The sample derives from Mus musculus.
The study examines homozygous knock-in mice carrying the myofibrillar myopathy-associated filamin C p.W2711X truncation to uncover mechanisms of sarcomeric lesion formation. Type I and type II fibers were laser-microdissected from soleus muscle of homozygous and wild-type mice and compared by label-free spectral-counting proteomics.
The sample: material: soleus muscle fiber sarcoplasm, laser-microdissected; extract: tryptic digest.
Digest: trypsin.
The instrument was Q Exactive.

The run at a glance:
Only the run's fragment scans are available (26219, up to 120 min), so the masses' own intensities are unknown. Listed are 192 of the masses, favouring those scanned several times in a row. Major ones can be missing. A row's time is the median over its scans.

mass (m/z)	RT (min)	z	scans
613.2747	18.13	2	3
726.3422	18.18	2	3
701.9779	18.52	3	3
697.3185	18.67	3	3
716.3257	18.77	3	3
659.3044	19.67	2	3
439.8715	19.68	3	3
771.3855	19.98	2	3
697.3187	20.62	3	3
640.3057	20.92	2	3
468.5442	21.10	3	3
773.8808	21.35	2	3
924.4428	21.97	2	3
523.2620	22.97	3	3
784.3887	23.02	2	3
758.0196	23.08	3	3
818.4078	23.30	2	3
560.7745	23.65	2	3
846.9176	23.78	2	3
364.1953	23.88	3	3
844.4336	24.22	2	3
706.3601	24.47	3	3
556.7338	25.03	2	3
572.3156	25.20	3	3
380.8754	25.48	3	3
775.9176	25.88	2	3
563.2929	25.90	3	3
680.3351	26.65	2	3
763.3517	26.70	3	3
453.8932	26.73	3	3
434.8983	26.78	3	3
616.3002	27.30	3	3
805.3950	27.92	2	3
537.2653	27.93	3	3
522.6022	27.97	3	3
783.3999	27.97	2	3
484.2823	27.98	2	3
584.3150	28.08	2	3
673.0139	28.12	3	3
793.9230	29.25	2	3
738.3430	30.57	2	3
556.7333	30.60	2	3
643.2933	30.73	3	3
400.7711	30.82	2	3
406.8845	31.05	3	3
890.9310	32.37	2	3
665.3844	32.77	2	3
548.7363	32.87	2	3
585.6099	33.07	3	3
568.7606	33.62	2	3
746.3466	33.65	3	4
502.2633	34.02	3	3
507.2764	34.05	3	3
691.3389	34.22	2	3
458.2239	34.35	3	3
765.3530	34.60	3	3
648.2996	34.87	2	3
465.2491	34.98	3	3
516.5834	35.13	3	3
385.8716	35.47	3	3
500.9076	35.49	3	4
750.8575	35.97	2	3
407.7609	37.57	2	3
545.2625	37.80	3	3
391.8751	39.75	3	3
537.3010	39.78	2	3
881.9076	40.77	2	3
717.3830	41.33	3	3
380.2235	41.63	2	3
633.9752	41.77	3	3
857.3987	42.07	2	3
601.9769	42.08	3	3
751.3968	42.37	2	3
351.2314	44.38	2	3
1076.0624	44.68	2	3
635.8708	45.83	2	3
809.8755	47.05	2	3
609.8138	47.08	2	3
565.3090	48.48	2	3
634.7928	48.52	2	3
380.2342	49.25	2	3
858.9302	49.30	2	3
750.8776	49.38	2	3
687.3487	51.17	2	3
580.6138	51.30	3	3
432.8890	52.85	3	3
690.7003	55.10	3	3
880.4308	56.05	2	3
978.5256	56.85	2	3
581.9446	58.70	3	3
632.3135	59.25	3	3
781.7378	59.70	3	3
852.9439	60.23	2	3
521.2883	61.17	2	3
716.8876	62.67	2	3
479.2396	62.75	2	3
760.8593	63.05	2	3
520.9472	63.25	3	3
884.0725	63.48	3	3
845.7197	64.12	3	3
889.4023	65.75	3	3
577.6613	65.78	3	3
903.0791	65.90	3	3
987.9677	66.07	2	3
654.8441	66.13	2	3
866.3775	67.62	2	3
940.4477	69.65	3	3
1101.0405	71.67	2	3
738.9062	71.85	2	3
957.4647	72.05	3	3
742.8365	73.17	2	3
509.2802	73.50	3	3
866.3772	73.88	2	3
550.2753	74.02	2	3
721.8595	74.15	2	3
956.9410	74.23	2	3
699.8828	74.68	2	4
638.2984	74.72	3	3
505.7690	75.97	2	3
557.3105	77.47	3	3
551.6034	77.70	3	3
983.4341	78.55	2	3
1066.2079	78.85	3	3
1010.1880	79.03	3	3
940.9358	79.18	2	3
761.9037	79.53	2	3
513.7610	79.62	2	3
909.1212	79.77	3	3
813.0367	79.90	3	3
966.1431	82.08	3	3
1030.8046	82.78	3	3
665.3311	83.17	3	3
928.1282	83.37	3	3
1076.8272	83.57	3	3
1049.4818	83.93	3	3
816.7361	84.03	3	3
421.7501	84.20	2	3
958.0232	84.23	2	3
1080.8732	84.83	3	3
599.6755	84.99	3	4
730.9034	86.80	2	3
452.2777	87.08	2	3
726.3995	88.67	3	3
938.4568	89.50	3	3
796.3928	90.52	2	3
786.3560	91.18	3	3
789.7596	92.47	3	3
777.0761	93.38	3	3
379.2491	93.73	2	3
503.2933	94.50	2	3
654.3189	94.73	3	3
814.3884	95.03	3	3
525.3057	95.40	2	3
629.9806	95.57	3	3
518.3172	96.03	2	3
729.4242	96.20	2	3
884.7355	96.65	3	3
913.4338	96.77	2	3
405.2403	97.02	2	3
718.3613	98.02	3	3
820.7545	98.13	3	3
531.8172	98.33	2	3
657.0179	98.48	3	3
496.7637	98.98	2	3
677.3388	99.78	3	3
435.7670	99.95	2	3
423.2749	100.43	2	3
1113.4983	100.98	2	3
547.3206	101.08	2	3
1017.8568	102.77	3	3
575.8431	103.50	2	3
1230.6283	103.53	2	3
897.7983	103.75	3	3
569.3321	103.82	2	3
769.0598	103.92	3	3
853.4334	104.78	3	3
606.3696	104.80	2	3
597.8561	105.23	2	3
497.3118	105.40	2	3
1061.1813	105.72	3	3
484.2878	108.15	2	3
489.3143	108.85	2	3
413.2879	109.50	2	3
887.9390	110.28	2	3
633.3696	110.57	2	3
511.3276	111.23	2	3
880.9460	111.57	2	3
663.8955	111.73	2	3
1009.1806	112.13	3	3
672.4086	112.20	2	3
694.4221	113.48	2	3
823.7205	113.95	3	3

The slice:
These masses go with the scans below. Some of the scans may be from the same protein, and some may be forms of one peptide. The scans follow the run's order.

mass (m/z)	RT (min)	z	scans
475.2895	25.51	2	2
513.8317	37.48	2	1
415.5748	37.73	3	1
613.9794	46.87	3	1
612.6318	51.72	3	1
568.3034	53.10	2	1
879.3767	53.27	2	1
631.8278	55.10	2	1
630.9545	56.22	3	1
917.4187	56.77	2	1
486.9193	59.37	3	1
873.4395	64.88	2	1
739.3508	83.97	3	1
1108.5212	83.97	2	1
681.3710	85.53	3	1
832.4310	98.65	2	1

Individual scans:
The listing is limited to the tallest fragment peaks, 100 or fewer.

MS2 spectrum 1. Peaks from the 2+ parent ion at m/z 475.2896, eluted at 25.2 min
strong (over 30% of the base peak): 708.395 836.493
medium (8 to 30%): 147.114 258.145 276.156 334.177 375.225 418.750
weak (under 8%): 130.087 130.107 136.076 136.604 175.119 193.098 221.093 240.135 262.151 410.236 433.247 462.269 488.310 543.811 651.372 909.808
Candidates, best first:
- IKGYIVEK 0.95
Source protein: Titin (Ttn, A2ASS6)
Annotation: 130.09 [y1-NH3], 136.08 [immonium Y], 147.11 [y1], 193.10 [int GY-CO], 221.09 [int GY], 258.15 [y2-H2O], 276.16 [y2], 334.18 [int GYI], 375.23 [y3], 410.24 [y7-NH3++], 418.75 [y7++], 433.25 [int GYIV], 462.27 [b4], 488.31 [y4], 651.37 [y5], 708.40 [y6], 836.49 [y7]

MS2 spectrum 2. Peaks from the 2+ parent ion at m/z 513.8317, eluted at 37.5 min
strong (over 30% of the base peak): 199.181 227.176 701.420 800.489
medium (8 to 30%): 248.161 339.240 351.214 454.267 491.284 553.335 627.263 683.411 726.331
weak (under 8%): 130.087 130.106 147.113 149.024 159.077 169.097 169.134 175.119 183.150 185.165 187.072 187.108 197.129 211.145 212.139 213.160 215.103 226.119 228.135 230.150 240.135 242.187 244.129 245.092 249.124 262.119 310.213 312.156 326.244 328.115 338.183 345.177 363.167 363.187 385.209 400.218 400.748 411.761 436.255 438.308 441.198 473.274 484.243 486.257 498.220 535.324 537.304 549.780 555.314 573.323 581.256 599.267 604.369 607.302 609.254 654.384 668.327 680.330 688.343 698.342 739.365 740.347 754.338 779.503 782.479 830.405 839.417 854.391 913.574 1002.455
Candidates, best first:
- IIVPLKDTK 0.99
Source protein: Titin (Ttn, A2ASS6)
Annotation: 130.09 [y1-NH3], 147.11 [y1], 169.13 [int VP-CO], 183.15 [int PL-CO], 185.17 [int IV-CO], 197.13 [int VP], 199.18 [a2], 211.15 [int PL], 213.16 [int IV], 227.18 [b2], 230.15 [y2-H2O], 242.19 [int LK], 244.13 [int KD], 248.16 [y2], 310.21 [int IVP], 326.24 [b3], 339.24 [int PLK], 345.18 [y3-H2O], 351.21 [y6++], 363.19 [y3], 400.75 [y7++], 438.31 [int VPLK], 454.27 [int PLKD], 473.27 [y4-H2O], 491.28 [y4], 555.31 [int PLKDT], 604.37 [y5], 683.41 [y6-H2O], 701.42 [y6], 779.50 [b7], 782.48 [y7-H2O], 800.49 [y7], 913.57 [y8]

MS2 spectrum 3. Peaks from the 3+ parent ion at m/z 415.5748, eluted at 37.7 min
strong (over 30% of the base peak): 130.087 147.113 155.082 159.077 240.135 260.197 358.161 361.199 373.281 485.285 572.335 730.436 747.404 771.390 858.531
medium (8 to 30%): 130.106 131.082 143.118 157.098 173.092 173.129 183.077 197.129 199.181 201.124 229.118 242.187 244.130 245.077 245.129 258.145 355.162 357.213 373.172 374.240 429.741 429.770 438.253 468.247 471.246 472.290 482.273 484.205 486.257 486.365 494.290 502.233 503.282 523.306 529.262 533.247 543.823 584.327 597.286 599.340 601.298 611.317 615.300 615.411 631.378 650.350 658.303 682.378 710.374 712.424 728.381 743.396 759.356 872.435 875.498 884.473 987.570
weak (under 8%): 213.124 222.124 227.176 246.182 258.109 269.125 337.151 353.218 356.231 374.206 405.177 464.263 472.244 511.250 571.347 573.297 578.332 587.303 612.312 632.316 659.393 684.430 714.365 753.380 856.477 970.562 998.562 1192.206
Candidates, best first:
- TGVEKDEIILK 0.99
Source protein: Titin (Ttn, A2ASS6)
Annotation: 130.09 [y1-NH3], 131.08 [a2], 147.11 [y1], 157.10 [int GV], 159.08 [b2], 199.18 [int II-CO], 201.12 [int VE-CO], 227.18 [int II], 229.12 [int VE], 240.14 [b3-H2O], 242.19 [y2-H2O], 244.13 [int KD], 245.08 [int DE], 258.15 [b3], 260.20 [y2], 355.16 [int EKD-H2O], 357.21 [int VEK], 358.16 [int DEI], 373.17 [int EKD], 373.28 [y3], 429.77 [y7++], 471.25 [int DEII], 472.24 [int VEKD], 485.29 [y8-H2O++], 486.26 [int KDEI], 486.37 [y4], 494.29 [y8++], 543.82 [y9++], 572.34 [y10++], 615.41 [y5], 712.42 [y6-H2O], 730.44 [y6], 759.36 [b7], 858.53 [y7], 872.44 [b8], 987.57 [y8]
Probably mixed in: EAGLKPFEQVK, charge 3, m/z 415.90; its peaks: 246.18 [y2], 258.11 [b3], 374.24 [y3], 503.28 [y4], 650.35 [y5], 747.40 [y6], 875.50 [y7]

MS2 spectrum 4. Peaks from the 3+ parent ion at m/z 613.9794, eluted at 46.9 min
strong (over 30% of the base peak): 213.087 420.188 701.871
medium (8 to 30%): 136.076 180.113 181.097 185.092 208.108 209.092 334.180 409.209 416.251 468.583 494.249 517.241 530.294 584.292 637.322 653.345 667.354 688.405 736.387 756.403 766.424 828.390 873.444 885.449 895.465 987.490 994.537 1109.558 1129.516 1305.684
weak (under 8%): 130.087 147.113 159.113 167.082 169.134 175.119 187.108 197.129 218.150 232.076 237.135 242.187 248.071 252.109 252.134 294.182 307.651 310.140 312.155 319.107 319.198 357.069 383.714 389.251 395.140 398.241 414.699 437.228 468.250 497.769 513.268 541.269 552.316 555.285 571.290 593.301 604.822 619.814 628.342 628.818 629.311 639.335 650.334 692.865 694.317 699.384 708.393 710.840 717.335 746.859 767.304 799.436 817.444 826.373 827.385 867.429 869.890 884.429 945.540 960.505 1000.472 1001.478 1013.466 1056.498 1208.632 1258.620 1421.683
Candidates, best first:
- QPPDPPVDVEVHNPTAK 0.99
Source protein: Titin (Ttn, A2ASS6)
Annotation: 130.09 [y1-NH3], 147.11 [y1], 169.13 [int PV-CO], 185.09 [int PD-CO], 197.13 [int PV], 208.11 [b2-H2O], 209.09 [b2-NH3], 213.09 [int PD], 218.15 [y2], 237.14 [int VH], 252.11 [int HN], 294.18 [int PPV], 310.14 [int PPD], 312.16 [int PVD], 319.20 [y3], 334.18 [y6++], 383.71 [y7++], 398.24 [y4-H2O], 409.21 [int DPPV], 416.25 [y4], 420.19 [b4-H2O], 497.77 [y9++], 513.27 [y5-NH3], 517.24 [b5-H2O], 530.29 [y5], 555.29 [y10++], 571.29 [y16+++], 604.82 [y11++], 637.32 [int PPVDVE], 639.34 [int PVDVEV], 653.35 [y12++], 667.35 [y6], 692.87 [y13-H2O++], 701.87 [y13++], 766.42 [y7], 828.39 [b8-H2O], 895.47 [y8], 994.54 [y9], 1056.50 [b10-H2O], 1109.56 [y10], 1208.63 [y11], 1305.68 [y12]
Probably mixed in: VSC[Carbamidomethyl]AYKEDEGFYTIR, charge 3, m/z 613.28; its peaks: 175.12 [y1], 187.11 [b2], 389.25 [y3], 552.32 [y4], 699.38 [y5], 756.40 [y6], 885.45 [y7], 1000.47 [y8], 1129.52 [y9]

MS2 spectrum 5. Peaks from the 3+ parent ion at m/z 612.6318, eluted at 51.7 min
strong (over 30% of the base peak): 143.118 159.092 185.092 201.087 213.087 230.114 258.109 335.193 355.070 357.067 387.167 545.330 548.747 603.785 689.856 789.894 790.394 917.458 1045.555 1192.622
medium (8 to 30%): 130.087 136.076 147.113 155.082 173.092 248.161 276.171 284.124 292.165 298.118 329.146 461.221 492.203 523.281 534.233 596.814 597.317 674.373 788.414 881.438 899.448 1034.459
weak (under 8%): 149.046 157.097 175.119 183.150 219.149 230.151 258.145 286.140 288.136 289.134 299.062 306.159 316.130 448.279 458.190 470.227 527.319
Candidates, best first:
- [Carbamidomethyl]-AEAEWFKENEPLSTK 0.60
- AE[Carbamidomethyl]AEWFKENEPLSTK 0.10
- none of these 0.30
Source protein: Titin (Ttn, A2ASS6), if the peptide is right
Annotation, taking the likeliest candidate: 130.09 [y1-NH3], 147.11 [y1], 173.09 [int EA-CO], 201.09 [int EA], 230.11 [a2], 230.15 [y2-H2O], 248.16 [y2], 258.11 [b2], 258.15 [int KE], 276.17 [int FK], 288.14 [int EW-CO], 298.12 [int EW-H2O], 316.13 [int EW], 329.15 [b3], 335.19 [y3], 387.17 [int AEW], 448.28 [y4], 458.19 [b4], 523.28 [y9++], 527.32 [y5-H2O], 534.23 [int AEWF], 545.33 [y5], 596.81 [y10++], 674.37 [y6], 689.86 [y11++], 788.41 [y7], 789.89 [y13++], 790.39 [y13++ isotope], 899.45 [y8-H2O], 917.46 [y8], 1045.56 [y9], 1192.62 [y10]

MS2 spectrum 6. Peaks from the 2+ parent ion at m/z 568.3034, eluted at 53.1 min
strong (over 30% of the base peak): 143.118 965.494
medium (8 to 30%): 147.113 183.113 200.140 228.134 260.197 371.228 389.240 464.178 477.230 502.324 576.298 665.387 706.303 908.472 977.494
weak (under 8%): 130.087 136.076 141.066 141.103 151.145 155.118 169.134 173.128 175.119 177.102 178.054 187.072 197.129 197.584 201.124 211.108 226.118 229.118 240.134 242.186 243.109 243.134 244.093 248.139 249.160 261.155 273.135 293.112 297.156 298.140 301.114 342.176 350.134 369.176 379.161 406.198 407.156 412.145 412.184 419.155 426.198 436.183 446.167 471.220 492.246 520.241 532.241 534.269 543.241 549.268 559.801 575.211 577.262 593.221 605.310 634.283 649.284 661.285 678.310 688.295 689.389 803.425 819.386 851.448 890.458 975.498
Candidates, best first:
- [Carbamidomethyl]-IGGGEYIELK 0.85
- none of these 0.15
Source protein: Titin (Ttn, A2ASS6)
Annotation: 130.09 [y1-NH3], 136.08 [immonium Y], 143.12 [a1], 147.11 [y1], 187.07 [int GE], 200.14 [a2], 228.13 [b2], 242.19 [y2-H2O], 243.13 [int IE], 244.09 [int GGE], 260.20 [y2], 293.11 [int EY], 301.11 [int GGGE], 342.18 [b4], 350.13 [int GEY], 371.23 [y3-H2O], 389.24 [y3], 406.20 [int EYI], 407.16 [int GGEY], 471.22 [b5], 502.32 [y4], 634.28 [b6], 665.39 [y5], 851.45 [y7], 890.46 [y8-H2O], 908.47 [y8], 965.49 [y9]

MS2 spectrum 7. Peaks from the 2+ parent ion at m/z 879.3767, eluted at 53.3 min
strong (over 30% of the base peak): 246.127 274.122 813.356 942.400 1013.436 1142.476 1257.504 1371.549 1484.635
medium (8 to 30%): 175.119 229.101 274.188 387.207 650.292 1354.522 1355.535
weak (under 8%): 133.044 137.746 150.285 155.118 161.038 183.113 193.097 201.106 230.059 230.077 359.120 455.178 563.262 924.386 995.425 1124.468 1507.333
Candidates, best first:
- C[Carbamidomethyl]LLNDEAEYSC[Carbamidomethyl]EVR 0.99
Source protein: Titin (Ttn, A2ASS6)
Annotation: 133.04 [a1], 175.12 [y1], 230.08 [int ND], 246.13 [a2], 274.12 [b2], 274.19 [y2], 359.12 [int NDE], 387.21 [b3], 563.26 [y4], 650.29 [y5], 813.36 [y6], 924.39 [y7-H2O], 942.40 [y7], 995.43 [y8-H2O], 1013.44 [y8], 1124.47 [y9-H2O], 1142.48 [y9], 1257.50 [y10], 1354.52 [y11-NH3], 1355.54 [b11], 1371.55 [y11], 1484.64 [y12]

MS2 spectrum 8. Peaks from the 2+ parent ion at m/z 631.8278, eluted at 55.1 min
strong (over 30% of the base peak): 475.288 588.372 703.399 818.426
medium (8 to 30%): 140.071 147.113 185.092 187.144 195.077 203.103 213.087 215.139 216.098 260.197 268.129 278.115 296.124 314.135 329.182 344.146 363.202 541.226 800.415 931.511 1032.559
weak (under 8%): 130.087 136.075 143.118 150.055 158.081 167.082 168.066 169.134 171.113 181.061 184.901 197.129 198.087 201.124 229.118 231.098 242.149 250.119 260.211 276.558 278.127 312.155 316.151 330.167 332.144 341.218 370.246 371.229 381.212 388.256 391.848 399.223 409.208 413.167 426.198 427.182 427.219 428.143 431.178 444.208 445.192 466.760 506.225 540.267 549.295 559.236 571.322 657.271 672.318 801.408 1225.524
Candidates, best first:
- ETTLDDISQIK 0.99
Source protein: Titin (Ttn, A2ASS6)
Annotation: 130.09 [y1-NH3], 147.11 [y1], 187.14 [int TL-CO], 197.13 [int TL-H2O], 198.09 [int SQ-H2O], 201.12 [int IS], 203.10 [a2], 213.09 [b2-H2O], 215.14 [int TL], 216.10 [int SQ], 229.12 [int LD], 231.10 [b2], 242.15 [int QI], 260.20 [y2], 312.16 [int TLD-H2O], 314.14 [b3-H2O], 316.15 [int DIS], 329.18 [int ISQ], 330.17 [int TLD], 332.14 [b3], 344.15 [int LDD], 370.25 [y3-H2O], 371.23 [y3-NH3], 388.26 [y3], 427.22 [b4-H2O], 431.18 [int DDIS], 444.21 [int DISQ], 445.19 [int TLDD], 475.29 [y4], 588.37 [y5], 657.27 [b6-H2O], 703.40 [y6], 800.42 [y7-H2O], 818.43 [y7], 931.51 [y8], 1032.56 [y9]

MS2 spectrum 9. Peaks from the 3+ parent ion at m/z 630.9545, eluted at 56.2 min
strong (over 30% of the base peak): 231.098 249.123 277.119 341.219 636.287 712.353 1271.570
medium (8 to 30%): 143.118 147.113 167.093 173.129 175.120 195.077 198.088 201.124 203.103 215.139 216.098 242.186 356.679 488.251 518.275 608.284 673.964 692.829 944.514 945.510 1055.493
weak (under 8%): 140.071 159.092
Candidates, best first:
- FETEISEDDIH[Carbamidomethyl]ANWK 0.90
Source protein: Titin (Ttn, A2ASS6)
Annotation: 147.11 [y1], 159.09 [immonium W], 173.13 [int IS-CO], 201.12 [int IS], 203.10 [int ET-CO], 231.10 [int ET], 249.12 [a2], 277.12 [b2], 356.68 [y5++], 518.28 [y4], 636.29 [y10++], 692.83 [y11++], 712.35 [y5], 1055.49 [y8], 1271.57 [y10]

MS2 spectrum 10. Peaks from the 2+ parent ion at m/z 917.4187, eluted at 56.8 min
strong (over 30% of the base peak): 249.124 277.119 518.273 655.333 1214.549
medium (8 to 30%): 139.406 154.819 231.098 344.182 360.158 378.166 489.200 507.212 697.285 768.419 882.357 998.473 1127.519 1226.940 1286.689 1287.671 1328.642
Against scan 9, the neutral mass is about 57.02 Da lighter. The peaks in common include that scan's b2 and y4. Shifted by that mass: that scan's y5 to 655.33, y8 to 998.47, y10 to 1214.55.
Candidates, best first:
- FETEISEDDIHANWK 0.99
Source protein: Titin (Ttn, A2ASS6)
Annotation: 231.10 [int ET], 249.12 [a2], 277.12 [b2], 344.18 [int TEI], 360.16 [b3-H2O], 378.17 [b3], 489.20 [b4-H2O], 507.21 [b4], 518.27 [y4], 655.33 [y5], 768.42 [y6], 998.47 [y8], 1127.52 [y9], 1214.55 [y10]

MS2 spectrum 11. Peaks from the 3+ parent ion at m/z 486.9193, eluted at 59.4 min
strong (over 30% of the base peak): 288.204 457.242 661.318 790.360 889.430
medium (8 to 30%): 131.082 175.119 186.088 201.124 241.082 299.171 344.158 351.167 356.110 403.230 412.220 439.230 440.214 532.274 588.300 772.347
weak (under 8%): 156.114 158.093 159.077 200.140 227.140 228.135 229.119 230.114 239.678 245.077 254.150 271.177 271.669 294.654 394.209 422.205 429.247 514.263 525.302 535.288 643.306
Candidates, best first:
- SAANLIVEEEDLR 0.99
Source protein: Titin (Ttn, A2ASS6)
Annotation: 131.08 [a2], 158.09 [y1-NH3], 159.08 [b2], 175.12 [y1], 186.09 [int AN], 200.14 [int NL-CO], 201.12 [int VE-CO], 228.14 [int NL], 229.12 [int VE], 230.11 [b3], 245.08 [int ED], 271.18 [y2-NH3], 288.20 [y2], 299.17 [int ANL], 344.16 [b4], 403.23 [y3], 429.25 [a5], 439.23 [b5-H2O], 440.21 [b5-NH3], 457.24 [b5], 514.26 [y4-H2O], 532.27 [y4], 643.31 [y5-H2O], 661.32 [y5], 772.35 [y6-H2O], 790.36 [y6], 889.43 [y7]

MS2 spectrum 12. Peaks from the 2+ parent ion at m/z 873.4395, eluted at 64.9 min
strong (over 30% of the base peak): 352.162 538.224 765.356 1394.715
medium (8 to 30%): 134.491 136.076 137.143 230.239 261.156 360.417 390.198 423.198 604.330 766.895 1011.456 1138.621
Candidates, best first:
- [Formyl]-SVHADAGVYTITLENK 0.35
- none of these 0.65
Source protein: Titin (Ttn, A2ASS6), if the peptide is right
Annotation: 136.08 [immonium Y], 261.16 [y2], 352.16 [b3], 390.20 [y3], 423.20 [b4], 538.22 [b5], 604.33 [y5], 765.36 [b8], 1011.46 [b10-H2O], 1394.72 [y13]

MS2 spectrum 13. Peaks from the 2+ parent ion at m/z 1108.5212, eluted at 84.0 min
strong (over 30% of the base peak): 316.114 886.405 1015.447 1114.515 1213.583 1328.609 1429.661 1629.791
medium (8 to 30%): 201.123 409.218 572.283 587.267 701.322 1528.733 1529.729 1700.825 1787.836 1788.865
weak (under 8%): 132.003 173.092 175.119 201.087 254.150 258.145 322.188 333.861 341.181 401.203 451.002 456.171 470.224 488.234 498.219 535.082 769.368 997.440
Candidates, best first:
- AEDLSATVTDVVEGQEYSFR 0.99
Source protein: Titin (Ttn, A2ASS6)
Annotation: 173.09 [a2], 175.12 [y1], 201.09 [b2], 201.12 [int LS], 316.11 [b3], 322.19 [y2], 409.22 [y3], 498.22 [b5-H2O], 572.28 [y4], 587.27 [b6], 701.32 [y5], 769.37 [b8-H2O], 886.41 [y7], 997.44 [y8-H2O], 1015.45 [y8], 1114.52 [y9], 1213.58 [y10], 1328.61 [y11], 1429.66 [y12], 1528.73 [y13], 1529.73 [y13 isotope], 1700.83 [y15], 1787.84 [y16]

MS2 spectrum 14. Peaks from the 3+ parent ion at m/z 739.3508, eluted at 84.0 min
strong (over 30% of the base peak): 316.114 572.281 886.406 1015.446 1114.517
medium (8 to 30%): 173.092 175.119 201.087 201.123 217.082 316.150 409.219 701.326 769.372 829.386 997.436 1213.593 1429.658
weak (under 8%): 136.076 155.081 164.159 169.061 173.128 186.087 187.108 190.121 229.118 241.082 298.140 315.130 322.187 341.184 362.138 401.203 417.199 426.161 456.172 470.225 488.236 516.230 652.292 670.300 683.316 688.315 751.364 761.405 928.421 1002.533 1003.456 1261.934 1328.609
The same neutral mass as scan 13, in a different charge state and at about the same time. The peaks in common include scan 13's y4, y5, y7, y8, y9, y10, y11 and y12.
Candidates, best first:
- AEDLSATVTDVVEGQEYSFR 0.99
Source protein: Titin (Ttn, A2ASS6)
Annotation: 136.08 [immonium Y], 173.09 [a2], 173.13 [int LS-CO], 175.12 [y1], 186.09 [int GQ], 201.09 [b2], 201.12 [int LS], 217.08 [int TD], 229.12 [int DL], 298.14 [int DLS-H2O], 315.13 [int EGQ], 316.11 [b3], 316.15 [int DLS], 322.19 [y2], 409.22 [y3], 417.20 [int TVTD], 488.24 [a5], 516.23 [b5], 572.28 [y4], 670.30 [b7-H2O], 683.32 [y5-H2O], 688.32 [b7], 701.33 [y5], 769.37 [b8-H2O], 829.39 [y6], 886.41 [y7], 997.44 [y8-H2O], 1003.46 [b10], 1015.45 [y8], 1114.52 [y9], 1213.59 [y10], 1328.61 [y11], 1429.66 [y12]

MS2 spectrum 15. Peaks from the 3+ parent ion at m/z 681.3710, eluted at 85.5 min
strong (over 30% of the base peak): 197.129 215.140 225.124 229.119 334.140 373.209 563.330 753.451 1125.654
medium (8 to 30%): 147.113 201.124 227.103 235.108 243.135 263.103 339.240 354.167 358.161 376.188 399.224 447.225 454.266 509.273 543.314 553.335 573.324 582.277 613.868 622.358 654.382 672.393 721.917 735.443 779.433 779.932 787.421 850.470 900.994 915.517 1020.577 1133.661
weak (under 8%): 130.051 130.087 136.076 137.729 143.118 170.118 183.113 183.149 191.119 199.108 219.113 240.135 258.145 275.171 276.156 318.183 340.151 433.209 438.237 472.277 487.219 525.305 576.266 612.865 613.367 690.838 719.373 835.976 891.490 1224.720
Candidates, best first:
- EIELDFAVPLKDVTVPEK 0.99
Source protein: Titin (Ttn, A2ASS6)
Annotation: 130.09 [y1-NH3], 147.11 [y1], 183.11 [int VT-H2O], 191.12 [int FA-CO], 197.13 [int VP], 199.11 [int PE-CO], 201.12 [int VT], 215.14 [a2], 219.11 [int FA], 225.12 [b2-H2O], 227.10 [int PE], 235.11 [int DF-CO], 243.14 [b2], 258.15 [y2-H2O], 263.10 [int DF], 276.16 [y2], 318.18 [int FAV], 334.14 [int DFA], 339.24 [int PLK], 340.15 [int ELD-H2O], 354.17 [b3-H2O], 358.16 [int ELD], 373.21 [y3], 376.19 [int LDF], 433.21 [int DFAV], 447.23 [int LDFA], 454.27 [y4-H2O], 472.28 [y4], 553.34 [int PLKDV], 563.33 [y10++], 573.32 [y5], 582.28 [b5-H2O], 612.87 [y11++], 613.37 [y11++ isotope], 654.38 [y6-H2O], 672.39 [y6], 721.92 [y13++], 779.43 [y14++], 779.93 [y14++ isotope], 787.42 [y7], 835.98 [y15++], 891.49 [y16-H2O++], 915.52 [y8], 1125.65 [y10], 1224.72 [y11]
Probably mixed in: VELGIDLLAYGAK, charge 2, m/z 681.39; its peaks: 229.12 [b2], 275.17 [y3], 399.22 [b4], 438.24 [y4], 509.27 [y5], 622.36 [y6], 735.44 [y7], 850.47 [y8], 1020.58 [y10], 1133.66 [y11]

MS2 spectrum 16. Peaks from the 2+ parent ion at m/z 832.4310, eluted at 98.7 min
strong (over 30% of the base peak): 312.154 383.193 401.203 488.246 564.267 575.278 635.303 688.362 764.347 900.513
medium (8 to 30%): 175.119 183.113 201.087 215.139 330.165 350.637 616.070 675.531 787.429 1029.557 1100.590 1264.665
Candidates, best first:
- [Formyl]-TISAYAELVISPSER 0.90
Source protein: Titin (Ttn, A2ASS6)
Annotation: 175.12 [y1], 201.09 [int AE], 215.14 [a2], 312.15 [b3-H2O], 330.17 [b3], 383.19 [b4-H2O], 401.20 [b4], 488.25 [y4], 564.27 [b5], 575.28 [y5], 635.30 [b6], 688.36 [y6], 764.35 [b7], 787.43 [y7], 900.51 [y8], 1029.56 [y9], 1100.59 [y10]

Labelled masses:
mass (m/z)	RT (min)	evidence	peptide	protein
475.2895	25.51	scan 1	IKGYIVEK	Ttn
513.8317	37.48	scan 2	IIVPLKDTK	Ttn
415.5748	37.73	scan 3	TGVEKDEIILK	Ttn
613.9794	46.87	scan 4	QPPDPPVDVEVHNPTAK	Ttn
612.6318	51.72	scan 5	[Carbamidomethyl]-AEAEWFKENEPLSTK (uncertain)	Ttn, if the peptide is right
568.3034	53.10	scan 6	[Carbamidomethyl]-IGGGEYIELK	Ttn
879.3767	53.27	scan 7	C[Carbamidomethyl]LLNDEAEYSC[Carbamidomethyl]EVR	Ttn
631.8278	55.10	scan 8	ETTLDDISQIK	Ttn
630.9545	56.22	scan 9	FETEISEDDIH[Carbamidomethyl]ANWK	Ttn
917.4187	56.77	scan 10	FETEISEDDIHANWK	Ttn
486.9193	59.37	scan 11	SAANLIVEEEDLR	Ttn
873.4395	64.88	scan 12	[Formyl]-SVHADAGVYTITLENK (only a guess)	Ttn, if the peptide is right
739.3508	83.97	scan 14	AEDLSATVTDVVEGQEYSFR	Ttn
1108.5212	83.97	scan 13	AEDLSATVTDVVEGQEYSFR	Ttn
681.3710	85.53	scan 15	EIELDFAVPLKDVTVPEK	Ttn
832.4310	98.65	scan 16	[Formyl]-TISAYAELVISPSER	Ttn

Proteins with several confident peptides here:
- Scans 1, 2, 3, 4, 6, 7, 8, 9, 10, 11, 13, 14, 15 and 16: 12 peptides of Titin (Ttn, A2ASS6). These scans cover residues 13272-13289, 13423-13433, 13462-13472, 13915-13929, 14224-14237, 14431-14439, 14512-14524, 15034-15053, 15234-15248, 15408-15415, 16348-16357 and 16367-16383 of its 35213 residues. Scans 5 and 12 may belong here too.